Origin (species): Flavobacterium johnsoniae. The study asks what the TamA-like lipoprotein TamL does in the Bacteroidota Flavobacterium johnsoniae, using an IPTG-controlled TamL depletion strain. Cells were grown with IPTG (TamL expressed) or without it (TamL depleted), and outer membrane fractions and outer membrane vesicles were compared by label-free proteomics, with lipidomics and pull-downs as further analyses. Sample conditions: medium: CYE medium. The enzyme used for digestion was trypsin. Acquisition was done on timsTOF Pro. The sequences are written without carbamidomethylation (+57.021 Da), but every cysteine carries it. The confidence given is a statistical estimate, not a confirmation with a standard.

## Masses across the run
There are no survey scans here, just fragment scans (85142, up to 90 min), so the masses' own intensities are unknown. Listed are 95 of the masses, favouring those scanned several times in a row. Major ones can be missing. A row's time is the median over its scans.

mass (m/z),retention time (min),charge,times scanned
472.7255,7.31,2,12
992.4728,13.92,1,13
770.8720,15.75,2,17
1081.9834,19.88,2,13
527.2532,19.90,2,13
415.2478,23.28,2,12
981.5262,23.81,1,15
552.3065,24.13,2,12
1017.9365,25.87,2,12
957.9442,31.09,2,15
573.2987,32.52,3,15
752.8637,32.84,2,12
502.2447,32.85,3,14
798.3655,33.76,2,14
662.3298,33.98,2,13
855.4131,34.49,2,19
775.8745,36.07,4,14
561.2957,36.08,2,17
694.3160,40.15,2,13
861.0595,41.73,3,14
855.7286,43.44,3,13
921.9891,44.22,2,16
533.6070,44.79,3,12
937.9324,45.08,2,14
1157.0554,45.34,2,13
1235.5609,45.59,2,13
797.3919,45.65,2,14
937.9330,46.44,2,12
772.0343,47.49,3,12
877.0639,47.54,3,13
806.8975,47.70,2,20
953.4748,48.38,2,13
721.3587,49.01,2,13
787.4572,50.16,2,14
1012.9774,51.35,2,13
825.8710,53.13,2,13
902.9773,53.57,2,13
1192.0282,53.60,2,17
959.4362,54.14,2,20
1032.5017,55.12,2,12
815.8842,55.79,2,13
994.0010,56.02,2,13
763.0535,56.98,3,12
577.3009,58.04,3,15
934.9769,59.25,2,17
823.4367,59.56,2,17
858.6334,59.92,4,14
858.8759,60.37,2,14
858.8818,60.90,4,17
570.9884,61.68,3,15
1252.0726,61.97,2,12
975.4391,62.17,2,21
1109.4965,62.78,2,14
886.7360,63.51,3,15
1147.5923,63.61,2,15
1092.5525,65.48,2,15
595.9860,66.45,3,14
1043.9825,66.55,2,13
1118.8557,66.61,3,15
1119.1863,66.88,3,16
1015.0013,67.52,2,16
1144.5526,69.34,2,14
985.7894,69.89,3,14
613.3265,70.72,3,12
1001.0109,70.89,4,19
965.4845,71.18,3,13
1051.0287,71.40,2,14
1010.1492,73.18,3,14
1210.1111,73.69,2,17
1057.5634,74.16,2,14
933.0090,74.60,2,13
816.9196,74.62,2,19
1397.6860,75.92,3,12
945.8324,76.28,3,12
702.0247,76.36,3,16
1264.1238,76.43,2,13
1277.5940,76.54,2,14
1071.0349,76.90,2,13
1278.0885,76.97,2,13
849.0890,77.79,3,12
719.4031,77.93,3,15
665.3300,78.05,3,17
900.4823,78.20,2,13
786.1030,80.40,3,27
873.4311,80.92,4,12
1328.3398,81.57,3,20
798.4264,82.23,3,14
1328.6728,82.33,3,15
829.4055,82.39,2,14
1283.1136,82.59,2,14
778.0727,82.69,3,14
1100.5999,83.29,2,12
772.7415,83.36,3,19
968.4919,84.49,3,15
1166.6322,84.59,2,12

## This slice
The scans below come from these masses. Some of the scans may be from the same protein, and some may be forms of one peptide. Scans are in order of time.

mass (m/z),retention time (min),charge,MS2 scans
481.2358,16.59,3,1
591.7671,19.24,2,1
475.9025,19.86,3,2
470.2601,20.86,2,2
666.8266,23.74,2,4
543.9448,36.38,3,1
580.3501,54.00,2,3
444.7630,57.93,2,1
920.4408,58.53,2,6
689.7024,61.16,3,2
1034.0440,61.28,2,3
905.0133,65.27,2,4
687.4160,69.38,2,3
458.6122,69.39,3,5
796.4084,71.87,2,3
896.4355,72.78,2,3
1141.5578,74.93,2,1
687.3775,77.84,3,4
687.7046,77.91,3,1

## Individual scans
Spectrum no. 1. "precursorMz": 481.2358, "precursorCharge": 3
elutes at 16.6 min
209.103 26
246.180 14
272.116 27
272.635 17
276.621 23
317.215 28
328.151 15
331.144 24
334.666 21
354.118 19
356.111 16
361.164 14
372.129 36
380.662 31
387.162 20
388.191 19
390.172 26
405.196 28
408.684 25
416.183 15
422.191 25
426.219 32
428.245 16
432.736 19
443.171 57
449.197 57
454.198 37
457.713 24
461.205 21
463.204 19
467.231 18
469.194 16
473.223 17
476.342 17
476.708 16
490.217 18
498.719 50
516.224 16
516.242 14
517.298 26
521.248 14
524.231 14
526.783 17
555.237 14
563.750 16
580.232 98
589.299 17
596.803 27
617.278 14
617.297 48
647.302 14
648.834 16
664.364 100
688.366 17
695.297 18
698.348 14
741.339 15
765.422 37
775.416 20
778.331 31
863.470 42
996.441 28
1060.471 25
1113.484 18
ID: M[Oxidation]SHAHPTFAEAVK 99%
Protein: Dihydrolipoyl dehydrogenase (Fjoh_2133, A5FI10)
Peak annotations: y6 (664.364) | b5 (580.232) | b4 (443.171) | b9²⁺ (498.719) | PTFAEA internal (617.297) | b8-H2O²⁺ (454.198) | y7 (765.422) | b3 (372.129) | b7-H2O²⁺ (380.662) | b7 (778.331) | b9 (996.441) | y3 (317.215) | y5 (517.298) | b3-H2O (354.118) | b8²⁺ (463.204) | y10-H2O²⁺ (526.783) | y4-H2O (428.245) | y2 (246.180)

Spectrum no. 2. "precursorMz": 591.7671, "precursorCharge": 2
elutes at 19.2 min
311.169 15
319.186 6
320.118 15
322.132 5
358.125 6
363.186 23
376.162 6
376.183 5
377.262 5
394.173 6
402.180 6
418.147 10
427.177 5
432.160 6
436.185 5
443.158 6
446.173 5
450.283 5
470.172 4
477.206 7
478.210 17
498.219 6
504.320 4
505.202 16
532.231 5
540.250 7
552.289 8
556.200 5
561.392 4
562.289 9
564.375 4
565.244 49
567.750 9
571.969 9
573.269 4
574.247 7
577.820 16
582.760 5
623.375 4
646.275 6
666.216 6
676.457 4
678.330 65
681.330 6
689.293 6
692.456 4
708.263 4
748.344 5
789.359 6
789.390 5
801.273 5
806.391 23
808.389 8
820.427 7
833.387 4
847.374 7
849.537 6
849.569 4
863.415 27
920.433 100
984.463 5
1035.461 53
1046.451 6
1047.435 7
ID: FDGGQLSDSEK 99%
Protein: Candidate alpha-glycosidase Glycoside hydrolase family 13 (Fjoh_2593, A5FGP4)
Peak annotations: y9 (920.433) | y6 (678.330) | y10 (1035.461) | y5 (565.244) | y8 (863.415) | y7 (806.391) | y3 (363.186) | y4 (478.210) | b5 (505.202) | a5 (477.206) | y7-NH3 (789.359) | precursor-H2O²⁺ (582.760)

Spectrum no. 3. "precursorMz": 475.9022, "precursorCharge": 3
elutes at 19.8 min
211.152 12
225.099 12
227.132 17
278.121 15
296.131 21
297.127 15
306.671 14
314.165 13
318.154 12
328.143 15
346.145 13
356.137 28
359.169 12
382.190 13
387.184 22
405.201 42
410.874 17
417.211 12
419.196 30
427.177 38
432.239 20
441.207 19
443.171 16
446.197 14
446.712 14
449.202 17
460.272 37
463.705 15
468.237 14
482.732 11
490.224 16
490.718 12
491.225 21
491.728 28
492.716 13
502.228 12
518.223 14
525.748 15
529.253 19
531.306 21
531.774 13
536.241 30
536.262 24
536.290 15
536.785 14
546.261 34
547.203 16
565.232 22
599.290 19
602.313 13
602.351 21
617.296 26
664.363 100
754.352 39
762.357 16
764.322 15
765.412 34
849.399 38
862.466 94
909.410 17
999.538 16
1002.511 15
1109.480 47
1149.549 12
Against scan 1, this peptide measures about 16.00 Da lighter. The peaks in common include scan 1's y6 and y7. Moved by the same mass, divided by the ion's charge: scan 1's b3 to 356.137, b4 to 427.177, b9²⁺ to 490.718.
ID: MSHAHPTFAEAVK 99%
Protein: Dihydrolipoyl dehydrogenase (Fjoh_2133, A5FI10)
Peak annotations: y6 (664.363) | y8 (862.466) | b10 (1109.480) | b4 (427.177) | y7 (765.412) | b3 (356.137) | PTFAEA internal (617.296) | TFAE internal (449.202) | b8 (909.410) | y9 (999.538) | a3 (328.143) | b8-H2O²⁺ (446.197) | PTFA internal (417.211) | b9²⁺ (490.718)

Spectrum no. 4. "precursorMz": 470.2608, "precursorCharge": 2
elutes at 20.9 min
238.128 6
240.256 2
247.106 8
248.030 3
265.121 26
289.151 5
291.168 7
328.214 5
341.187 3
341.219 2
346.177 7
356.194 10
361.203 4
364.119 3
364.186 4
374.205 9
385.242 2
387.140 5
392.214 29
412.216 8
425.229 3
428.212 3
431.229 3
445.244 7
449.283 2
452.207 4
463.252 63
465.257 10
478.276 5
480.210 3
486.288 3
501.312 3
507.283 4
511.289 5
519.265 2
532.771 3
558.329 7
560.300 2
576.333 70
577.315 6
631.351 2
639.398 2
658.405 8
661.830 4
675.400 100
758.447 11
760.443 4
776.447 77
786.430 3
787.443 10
ID: YTVIATGSK 99%
Protein: Dihydrolipoyl dehydrogenase (Fjoh_2133, A5FI10)
Peak annotations: y7 (675.400) | y8 (776.447) | y6 (576.333) | y5 (463.252) | y4 (392.214) | b2 (265.121) | y8-H2O (758.447) | y4-H2O (374.205) | b2-H2O (247.106) | y6-H2O (558.329) | b3-H2O (346.177) | y3 (291.168) | y5-H2O (445.244) | b3 (364.186) | TVIA internal (385.242) | b6-H2O (631.351)

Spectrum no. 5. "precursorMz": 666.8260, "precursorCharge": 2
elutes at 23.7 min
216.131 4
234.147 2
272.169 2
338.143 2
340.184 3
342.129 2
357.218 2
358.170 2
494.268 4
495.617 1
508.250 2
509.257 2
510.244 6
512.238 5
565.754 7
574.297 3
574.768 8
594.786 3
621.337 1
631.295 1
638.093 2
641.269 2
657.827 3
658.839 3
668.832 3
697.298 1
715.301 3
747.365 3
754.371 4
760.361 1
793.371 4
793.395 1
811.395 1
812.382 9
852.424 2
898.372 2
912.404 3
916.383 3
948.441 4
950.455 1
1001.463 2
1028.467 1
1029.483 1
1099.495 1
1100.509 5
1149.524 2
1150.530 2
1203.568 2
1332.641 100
ID: ALEAHGIEYDSK 99%
Protein: Transcriptional regulator, LacI family (SAMN05444388_101691, A0A1M6QD13)
Peak annotations: precursor (1332.641) | y10²⁺ (574.768) | y10-H2O²⁺ (565.754) | y9²⁺ (510.244) | y4 (512.238) | y7-H2O (793.371) | y6 (754.371) | y8 (948.441) | y2-H2O (216.131) | precursor-H2O²⁺ (657.827) | y9-H2O (1001.463) | y2 (234.147) | y5 (641.269) | y7 (811.395) | b10 (1099.495) | y11²⁺ (631.295)

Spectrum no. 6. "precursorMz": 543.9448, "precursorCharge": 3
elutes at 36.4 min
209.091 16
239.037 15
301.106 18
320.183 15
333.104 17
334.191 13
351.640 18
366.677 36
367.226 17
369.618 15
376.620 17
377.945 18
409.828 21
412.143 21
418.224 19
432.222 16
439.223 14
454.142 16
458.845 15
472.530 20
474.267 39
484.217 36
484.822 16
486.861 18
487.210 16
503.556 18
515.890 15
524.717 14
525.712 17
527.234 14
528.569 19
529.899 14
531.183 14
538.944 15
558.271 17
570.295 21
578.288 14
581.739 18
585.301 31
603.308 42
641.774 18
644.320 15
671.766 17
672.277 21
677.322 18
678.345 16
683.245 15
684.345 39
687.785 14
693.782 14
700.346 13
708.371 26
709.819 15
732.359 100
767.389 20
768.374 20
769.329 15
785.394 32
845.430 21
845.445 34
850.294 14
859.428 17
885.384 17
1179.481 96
ID: TNKPWGTIEENGVGK 90%
Protein: Candidate alpha-glycosidase Glycoside hydrolase family 13 (Fjoh_2593, A5FGP4)
Peak annotations: y7 (732.359) | y6 (603.308) | y5 (474.267) | b6 (684.345) | y7²⁺ (366.677) | b7 (785.394) | y6-H2O (585.301) | y8 (845.430) | b7-NH3 (768.374) | b7-H2O (767.389)

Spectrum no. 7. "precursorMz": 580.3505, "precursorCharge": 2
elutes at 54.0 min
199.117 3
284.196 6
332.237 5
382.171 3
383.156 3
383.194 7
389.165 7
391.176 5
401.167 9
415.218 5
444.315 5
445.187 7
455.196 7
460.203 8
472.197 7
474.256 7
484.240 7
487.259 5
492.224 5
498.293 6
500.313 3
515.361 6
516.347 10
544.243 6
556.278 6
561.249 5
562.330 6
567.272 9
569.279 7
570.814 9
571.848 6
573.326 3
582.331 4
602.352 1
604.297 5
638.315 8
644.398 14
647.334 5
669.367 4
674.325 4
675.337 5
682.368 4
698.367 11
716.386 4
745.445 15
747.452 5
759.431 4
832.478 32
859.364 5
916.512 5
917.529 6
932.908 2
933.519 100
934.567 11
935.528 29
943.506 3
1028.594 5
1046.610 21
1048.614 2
ID: IITSTEALALK 99%
Protein: Dihydrolipoyl dehydrogenase (Fjoh_2133, A5FI10)
Peak annotations: y9 (933.519) | y8 (832.478) | y10 (1046.610) | y7 (745.445) | y6 (644.398) | b7-H2O (698.367) | STEA internal (389.165) | b5-H2O (498.293) | y5 (515.361) | precursor-NH3²⁺ (571.848) | y9-NH3 (916.512) | y4 (444.315) | TEAL internal (415.218) | y10-H2O (1028.594) | b7 (716.386)

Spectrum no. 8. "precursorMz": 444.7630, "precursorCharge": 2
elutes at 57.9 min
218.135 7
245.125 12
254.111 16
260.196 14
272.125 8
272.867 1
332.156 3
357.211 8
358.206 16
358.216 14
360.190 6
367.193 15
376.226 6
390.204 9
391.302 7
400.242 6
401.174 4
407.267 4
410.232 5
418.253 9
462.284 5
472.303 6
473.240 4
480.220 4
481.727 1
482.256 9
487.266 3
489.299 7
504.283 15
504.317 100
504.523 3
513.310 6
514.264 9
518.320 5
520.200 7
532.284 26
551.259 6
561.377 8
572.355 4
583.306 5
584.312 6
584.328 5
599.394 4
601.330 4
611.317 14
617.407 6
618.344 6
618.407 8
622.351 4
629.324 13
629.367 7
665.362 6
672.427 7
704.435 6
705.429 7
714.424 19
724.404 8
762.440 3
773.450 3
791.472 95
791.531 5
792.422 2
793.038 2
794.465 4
ID: PSSLPFIK 99%
Protein: Dihydrolipoyl dehydrogenase (Fjoh_2133, A5FI10)
Peak annotations: y4 (504.317) | y7 (791.472) | b3-H2O (254.111) | b4-H2O (367.193) | b6-H2O (611.317) | LPF internal (358.216) | y2 (260.196) | b6 (629.324) | b5 (482.256) | b7-H2O (724.404) | b3 (272.125) | y5 (617.407) | y6 (704.435) | y3 (407.267) | y7-H2O (773.450)

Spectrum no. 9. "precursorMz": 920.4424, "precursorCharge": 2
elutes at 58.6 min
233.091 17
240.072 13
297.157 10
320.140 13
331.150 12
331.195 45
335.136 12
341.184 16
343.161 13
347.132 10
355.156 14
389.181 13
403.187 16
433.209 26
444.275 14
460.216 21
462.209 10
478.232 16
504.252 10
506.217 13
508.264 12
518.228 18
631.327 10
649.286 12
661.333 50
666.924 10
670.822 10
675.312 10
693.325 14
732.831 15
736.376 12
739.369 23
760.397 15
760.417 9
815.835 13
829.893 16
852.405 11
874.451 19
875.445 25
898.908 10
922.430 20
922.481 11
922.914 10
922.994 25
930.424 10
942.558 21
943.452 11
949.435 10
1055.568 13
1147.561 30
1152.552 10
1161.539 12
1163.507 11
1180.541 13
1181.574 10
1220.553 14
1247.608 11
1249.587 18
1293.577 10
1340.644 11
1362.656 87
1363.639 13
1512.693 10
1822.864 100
ID: YNSLGGTCLNVGCIPSK 90%
Protein: Dihydrolipoyl dehydrogenase (Fjoh_2133, A5FI10)
Peak annotations: y13 (1362.656) | y6 (661.333) | y3 (331.195) | y10 (1147.561) | b4-H2O (460.216) | y8 (874.451) | b5-NH3 (518.228) | b4 (478.232) | y16-H2O²⁺ (829.893) | y7 (760.397) | b7 (693.325) | y4 (444.275) | b11-H2O (1161.539) | b3-H2O (347.132) | b7-H2O (675.312)

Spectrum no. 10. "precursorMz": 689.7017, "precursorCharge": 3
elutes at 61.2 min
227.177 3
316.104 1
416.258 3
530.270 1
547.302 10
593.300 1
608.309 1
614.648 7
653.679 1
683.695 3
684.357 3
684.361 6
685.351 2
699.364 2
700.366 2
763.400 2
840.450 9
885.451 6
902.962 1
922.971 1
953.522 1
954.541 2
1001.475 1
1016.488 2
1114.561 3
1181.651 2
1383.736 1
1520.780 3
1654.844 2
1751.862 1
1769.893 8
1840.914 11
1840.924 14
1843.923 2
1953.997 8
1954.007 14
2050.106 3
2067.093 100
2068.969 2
ID: ILADEKTDEVLGVHMIGAR 99%
Protein: Dihydrolipoyl dehydrogenase (Fjoh_2133, A5FI10)
Peak annotations: precursor (2067.093) | y17 (1840.924) | y18 (1954.007) | y5 (547.302) | y8 (840.450) | y16 (1769.893) | y6 (684.361) | y16²⁺ (885.451) | precursor-H2O³⁺ (683.695) | b10 (1114.561) | b2 (227.177) | b14 (1520.780) | y4 (416.258) | y15 (1654.844) | y11 (1181.651) | y14²⁺ (763.400) | y13²⁺ (699.364) | b13 (1383.736) | y5-NH3 (530.270) | y9 (953.522) | y16-H2O (1751.862) | b17-NH3²⁺ (902.962)

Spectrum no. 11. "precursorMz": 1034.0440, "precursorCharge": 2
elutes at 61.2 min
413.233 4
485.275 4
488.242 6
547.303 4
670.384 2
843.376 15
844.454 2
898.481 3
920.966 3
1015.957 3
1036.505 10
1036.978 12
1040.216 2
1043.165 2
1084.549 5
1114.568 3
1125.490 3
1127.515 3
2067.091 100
ID: ILADEKTDEVLGVHMIGAR 90%
Protein: Dihydrolipoyl dehydrogenase (Fjoh_2133, A5FI10)
Peak annotations: precursor (2067.091) | y5 (547.303) | b4 (413.233) | y17²⁺ (920.966) | b10 (1114.568) | b6 (670.384)

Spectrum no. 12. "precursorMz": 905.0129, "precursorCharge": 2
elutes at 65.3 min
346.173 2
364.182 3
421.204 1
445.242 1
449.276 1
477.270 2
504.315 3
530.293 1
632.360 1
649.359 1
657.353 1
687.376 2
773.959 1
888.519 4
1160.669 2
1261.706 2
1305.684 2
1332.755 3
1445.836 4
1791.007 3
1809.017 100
Against scan 4, this peptide measures about 869.50 Da heavier. The peaks in common include that scan's b3. Moved by the same mass: that scan's y3 to 1160.669 (y11 here), y4 to 1261.706 (y12 here), y5 to 1332.755 (y13 here), y6 to 1445.836 (y14 here).
ID: YTVIATGSKPSSLPFIK 90%
Protein: Dihydrolipoyl dehydrogenase (Fjoh_2133, A5FI10)
Peak annotations: precursor (1809.017) | y8 (888.519) | y14 (1445.836) | y4 (504.315) | b3 (364.182) | y13 (1332.755) | y11 (1160.669) | b3-H2O (346.173) | y12 (1261.706) | b4 (477.270) | b13 (1305.684) | b6 (649.359) | SLPF internal (445.242) | a4 (449.276) | b5-H2O (530.293)

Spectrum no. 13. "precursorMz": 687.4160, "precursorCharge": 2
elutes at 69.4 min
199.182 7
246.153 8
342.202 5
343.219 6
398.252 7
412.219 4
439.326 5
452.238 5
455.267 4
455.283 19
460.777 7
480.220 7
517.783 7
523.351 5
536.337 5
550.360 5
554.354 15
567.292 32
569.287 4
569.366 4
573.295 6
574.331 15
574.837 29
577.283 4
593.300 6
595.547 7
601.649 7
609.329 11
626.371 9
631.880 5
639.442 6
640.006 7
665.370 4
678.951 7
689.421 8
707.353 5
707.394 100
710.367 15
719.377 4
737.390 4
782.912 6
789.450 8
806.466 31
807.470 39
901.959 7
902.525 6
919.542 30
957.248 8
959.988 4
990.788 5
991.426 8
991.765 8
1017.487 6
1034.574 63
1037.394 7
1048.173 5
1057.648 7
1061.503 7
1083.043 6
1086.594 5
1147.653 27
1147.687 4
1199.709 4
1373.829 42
ID: LLIDIVPNHIAR 70%; LIIDIVPNHIAR 25%
These differ only by I and L, which have the same mass.
Protein: Candidate alpha-glycosidase Glycoside hydrolase family 13 (Fjoh_2593, A5FGP4)
Peak annotations, taking the likeliest candidate: y6 (707.394) | y9 (1034.574) | precursor (1373.829) | y7 (806.466) | y8 (919.542) | y10 (1147.653) | b4 (455.283) | y10²⁺ (574.331) | y7-NH3 (789.450) | y2 (246.153) | a2 (199.182) | y9²⁺ (517.783) | y8-NH3 (902.525) | b5-H2O (550.360) | LID internal (342.202) | b11 (1199.709)

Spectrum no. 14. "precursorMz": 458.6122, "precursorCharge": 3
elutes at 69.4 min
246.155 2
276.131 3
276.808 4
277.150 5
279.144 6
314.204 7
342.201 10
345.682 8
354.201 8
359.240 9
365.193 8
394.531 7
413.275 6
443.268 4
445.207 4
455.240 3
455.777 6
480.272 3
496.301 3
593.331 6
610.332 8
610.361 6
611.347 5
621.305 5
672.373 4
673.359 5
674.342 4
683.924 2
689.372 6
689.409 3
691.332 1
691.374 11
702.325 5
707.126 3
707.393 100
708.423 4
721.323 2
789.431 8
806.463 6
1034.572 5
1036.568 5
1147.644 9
ID: LLIDIVPNHIAR 70%; LIIDIVPNHIAR 25%
These differ only by I and L, which have the same mass.
Protein: Candidate alpha-glycosidase Glycoside hydrolase family 13 (Fjoh_2593, A5FGP4)
Peak annotations, taking the likeliest candidate: y6 (707.393) | LID internal (342.201) | y3 (359.240) | y10 (1147.644) | y6-NH3²⁺ (345.682) | y6²⁺ (354.201) | NHI internal (365.193) | y7-NH3 (789.431) | y7 (806.463) | y9 (1034.572) | y4 (496.301) | y2 (246.155)

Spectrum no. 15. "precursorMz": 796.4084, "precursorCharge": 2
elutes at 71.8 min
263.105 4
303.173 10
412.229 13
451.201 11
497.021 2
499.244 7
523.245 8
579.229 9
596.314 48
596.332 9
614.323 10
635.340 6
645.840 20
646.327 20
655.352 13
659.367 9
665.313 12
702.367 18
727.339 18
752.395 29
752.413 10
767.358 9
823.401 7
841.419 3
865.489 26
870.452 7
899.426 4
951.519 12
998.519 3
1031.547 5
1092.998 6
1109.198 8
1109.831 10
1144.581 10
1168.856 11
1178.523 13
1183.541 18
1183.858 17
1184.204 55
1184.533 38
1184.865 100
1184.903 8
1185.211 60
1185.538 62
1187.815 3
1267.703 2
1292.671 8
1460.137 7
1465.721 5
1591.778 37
ID: TSIFDYIGVPSHQK 90%
Protein: Candidate alpha-glycosidase Glycoside hydrolase family 13 (Fjoh_2593, A5FGP4)
Peak annotations: y5 (596.314) | y8 (865.489) | y11²⁺ (645.840) | y12²⁺ (702.367) | b6 (727.339) | y3 (412.229) | y7 (752.413)

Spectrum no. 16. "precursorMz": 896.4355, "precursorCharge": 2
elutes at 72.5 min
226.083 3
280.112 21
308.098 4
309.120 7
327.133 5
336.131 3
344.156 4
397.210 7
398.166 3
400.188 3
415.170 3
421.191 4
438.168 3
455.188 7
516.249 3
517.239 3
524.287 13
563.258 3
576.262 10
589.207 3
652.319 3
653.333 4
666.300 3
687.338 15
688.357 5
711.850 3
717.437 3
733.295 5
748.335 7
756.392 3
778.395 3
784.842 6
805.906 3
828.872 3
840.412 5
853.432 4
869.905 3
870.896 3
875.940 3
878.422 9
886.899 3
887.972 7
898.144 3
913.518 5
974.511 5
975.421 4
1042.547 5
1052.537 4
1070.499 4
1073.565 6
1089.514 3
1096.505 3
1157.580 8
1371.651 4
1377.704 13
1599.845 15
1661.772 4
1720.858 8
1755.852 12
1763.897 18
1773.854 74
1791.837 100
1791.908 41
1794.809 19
ID: QNTAGYDELIYSYVR 90%
Protein: Candidate alpha-glycosidase Glycoside hydrolase family 13 (Fjoh_2593, A5FGP4)
Peak annotations: y5 (687.338) | y4 (524.287) | y9 (1157.580) | b5-NH3 (455.188) | y8 (1042.547) | y7 (913.518) | b3-NH3 (327.133) | b3 (344.156) | b9-NH3 (975.421) | b4-NH3 (398.166) | b2-NH3 (226.083) | y10-NH3²⁺ (652.319)

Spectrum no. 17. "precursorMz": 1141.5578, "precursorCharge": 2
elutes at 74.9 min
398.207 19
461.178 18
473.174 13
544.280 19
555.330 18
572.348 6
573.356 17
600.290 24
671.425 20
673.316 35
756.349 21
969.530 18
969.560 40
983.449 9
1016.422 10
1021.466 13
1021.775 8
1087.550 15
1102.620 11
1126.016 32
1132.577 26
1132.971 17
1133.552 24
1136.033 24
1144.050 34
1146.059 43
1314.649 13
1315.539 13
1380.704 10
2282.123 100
ID: VIEMAETMNYMPNSVAVNLR 90%
Protein: Transcriptional regulator, LacI family (SAMN05444388_101691, A0A1M6QD13)
Peak annotations: y9 (969.560) | b6 (673.316) | b7-H2O (756.349) | y6 (671.425) | b5 (544.280) | y5-NH3 (555.330) | y5 (572.348)

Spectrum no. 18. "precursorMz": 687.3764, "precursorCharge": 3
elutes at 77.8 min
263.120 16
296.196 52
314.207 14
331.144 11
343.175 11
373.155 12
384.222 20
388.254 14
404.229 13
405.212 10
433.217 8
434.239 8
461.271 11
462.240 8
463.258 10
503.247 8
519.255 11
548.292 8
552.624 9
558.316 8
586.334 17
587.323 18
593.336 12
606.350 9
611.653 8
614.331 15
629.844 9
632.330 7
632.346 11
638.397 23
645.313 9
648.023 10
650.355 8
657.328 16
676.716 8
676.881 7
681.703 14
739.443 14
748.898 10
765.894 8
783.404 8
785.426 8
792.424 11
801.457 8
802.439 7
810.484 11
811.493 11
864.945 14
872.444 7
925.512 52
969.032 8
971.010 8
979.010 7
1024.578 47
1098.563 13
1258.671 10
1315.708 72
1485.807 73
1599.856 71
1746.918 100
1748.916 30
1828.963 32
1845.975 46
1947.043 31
ID: ITVFNGLGSFVDATHIAVAK 99%
Protein: Dihydrolipoyl dehydrogenase (Fjoh_2133, A5FI10)
Peak annotations: y17 (1746.918) | y15 (1485.807) | y13 (1315.708) | y16 (1599.856) | b3-H2O (296.196) | y9 (925.512) | y10 (1024.578) | y18 (1845.975) | y18-NH3 (1828.963) | y19 (1947.043) | y6 (638.397) | y11²⁺ (586.334) | b6-H2O (614.331) | y17-H2O²⁺ (864.945) | precursor-NH3³⁺ (681.703) | b3 (314.207) | y7 (739.443) | y4 (388.254) | b4 (461.271) | b6 (632.346) | y8 (810.484) | y8 M+1 (811.493) | y9²⁺ (463.258) | LGSF internal (405.212) | y12 (1258.671) | y12²⁺ (629.844) | b8-NH3 (785.426) | b8 (802.439) | b17²⁺ (872.444)

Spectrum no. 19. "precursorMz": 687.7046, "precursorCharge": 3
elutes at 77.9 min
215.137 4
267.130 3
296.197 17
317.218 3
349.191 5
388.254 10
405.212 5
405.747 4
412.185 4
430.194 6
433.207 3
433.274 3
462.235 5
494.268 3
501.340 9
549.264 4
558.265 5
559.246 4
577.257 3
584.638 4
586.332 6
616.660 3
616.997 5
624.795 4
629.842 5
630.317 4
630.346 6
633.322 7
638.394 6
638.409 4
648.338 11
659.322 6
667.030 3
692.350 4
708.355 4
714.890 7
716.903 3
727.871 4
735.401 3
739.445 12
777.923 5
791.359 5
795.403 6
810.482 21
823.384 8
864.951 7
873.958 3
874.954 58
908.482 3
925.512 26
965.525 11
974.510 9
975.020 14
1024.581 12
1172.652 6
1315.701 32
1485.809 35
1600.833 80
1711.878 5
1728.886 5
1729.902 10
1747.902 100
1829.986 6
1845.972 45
Against scan 18, the neutral mass is about 0.98 Da heavier. The peaks in common include scan 18's y7, y8, y9, y10, y11²⁺, y12²⁺, y13 and y15. Shifted by that mass: scan 18's b6 to 633.322, y16 to 1600.833, y17 to 1747.902.
ID: ITVFN[Deamidated]GLGSFVDATHIAVAK 98%
Protein: Dihydrolipoyl dehydrogenase (Fjoh_2133, A5FI10)
Peak annotations: y17 (1747.902) | y16 (1600.833) | y15 (1485.809) | y13 (1315.701) | y9 (925.512) | y8 (810.482) | b3-H2O (296.197) | y19²⁺ M+1 (975.020) | y7 (739.445) | y10 (1024.581) | y17-H2O (1729.902) | y4 (388.254) | y19²⁺ (974.510) | y5 (501.340) | b6 (633.322) | y14²⁺ (714.890) | y12²⁺ M+1 (630.346) | y6 (638.394) | y11²⁺ (586.332) | LGSF internal (405.212) | y12²⁺ (629.842) | b2 (215.137) | y8²⁺ (405.747) | y3 (317.218) | FN[Deamidated]GL internal (433.207) | y9-NH3 (908.482)

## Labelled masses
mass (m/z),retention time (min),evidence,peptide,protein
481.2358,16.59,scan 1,M[Oxidation]SHAHPTFAEAVK,Dihydrolipoyl dehydrogenase (A5FI10)
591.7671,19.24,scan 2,FDGGQLSDSEK,Candidate alpha-glycosidase Glycoside hydrolase family 13 (A5FGP4)
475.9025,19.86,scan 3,MSHAHPTFAEAVK,Dihydrolipoyl dehydrogenase (A5FI10)
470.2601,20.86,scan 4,YTVIATGSK,Dihydrolipoyl dehydrogenase (A5FI10)
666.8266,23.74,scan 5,ALEAHGIEYDSK,"Transcriptional regulator, LacI family (A0A1M6QD13)"
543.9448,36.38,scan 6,TNKPWGTIEENGVGK,Candidate alpha-glycosidase Glycoside hydrolase family 13 (A5FGP4)
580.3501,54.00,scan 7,IITSTEALALK,Dihydrolipoyl dehydrogenase (A5FI10)
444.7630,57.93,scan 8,PSSLPFIK,Dihydrolipoyl dehydrogenase (A5FI10)
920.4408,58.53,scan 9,YNSLGGTCLNVGCIPSK,Dihydrolipoyl dehydrogenase (A5FI10)
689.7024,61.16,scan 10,ILADEKTDEVLGVHMIGAR,Dihydrolipoyl dehydrogenase (A5FI10)
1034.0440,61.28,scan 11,ILADEKTDEVLGVHMIGAR,Dihydrolipoyl dehydrogenase (A5FI10)
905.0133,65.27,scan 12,YTVIATGSKPSSLPFIK,Dihydrolipoyl dehydrogenase (A5FI10)
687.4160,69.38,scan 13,LLIDIVPNHIAR (I or L uncertain),Candidate alpha-glycosidase Glycoside hydrolase family 13 (A5FGP4)
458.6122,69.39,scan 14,LLIDIVPNHIAR (I or L uncertain),Candidate alpha-glycosidase Glycoside hydrolase family 13 (A5FGP4)
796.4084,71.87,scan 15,TSIFDYIGVPSHQK,Candidate alpha-glycosidase Glycoside hydrolase family 13 (A5FGP4)
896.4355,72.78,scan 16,QNTAGYDELIYSYVR,Candidate alpha-glycosidase Glycoside hydrolase family 13 (A5FGP4)
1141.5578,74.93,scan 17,VIEMAETMNYMPNSVAVNLR,"Transcriptional regulator, LacI family (A0A1M6QD13)"
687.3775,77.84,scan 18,ITVFNGLGSFVDATHIAVAK,Dihydrolipoyl dehydrogenase (A5FI10)
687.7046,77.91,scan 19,ITVFN[Deamidated]GLGSFVDATHIAVAK,Dihydrolipoyl dehydrogenase (A5FI10)

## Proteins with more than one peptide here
- Scans 1, 3, 4, 7, 8, 9, 10, 11, 12, 18 and 19: 8 peptides of Dihydrolipoyl dehydrogenase (Fjoh_2133, A5FI10). These scans cover residues 35-51, 108-127, 139-155, 161-171, 399-417 and 441-453 of its 467 residues.
- Scans 2, 6, 13, 14, 15 and 16: 5 peptides of Candidate alpha-glycosidase Glycoside hydrolase family 13 (Fjoh_2593, A5FGP4). These scans cover residues 42-56, 148-159, 455-468, 475-485 and 517-531 of its 610 residues.
- Scans 5 and 17: 2 peptides of Transcriptional regulator, LacI family (SAMN05444388_101691, A0A1M6QD13). These scans cover residues 38-57 and 205-216 of its 341 residues.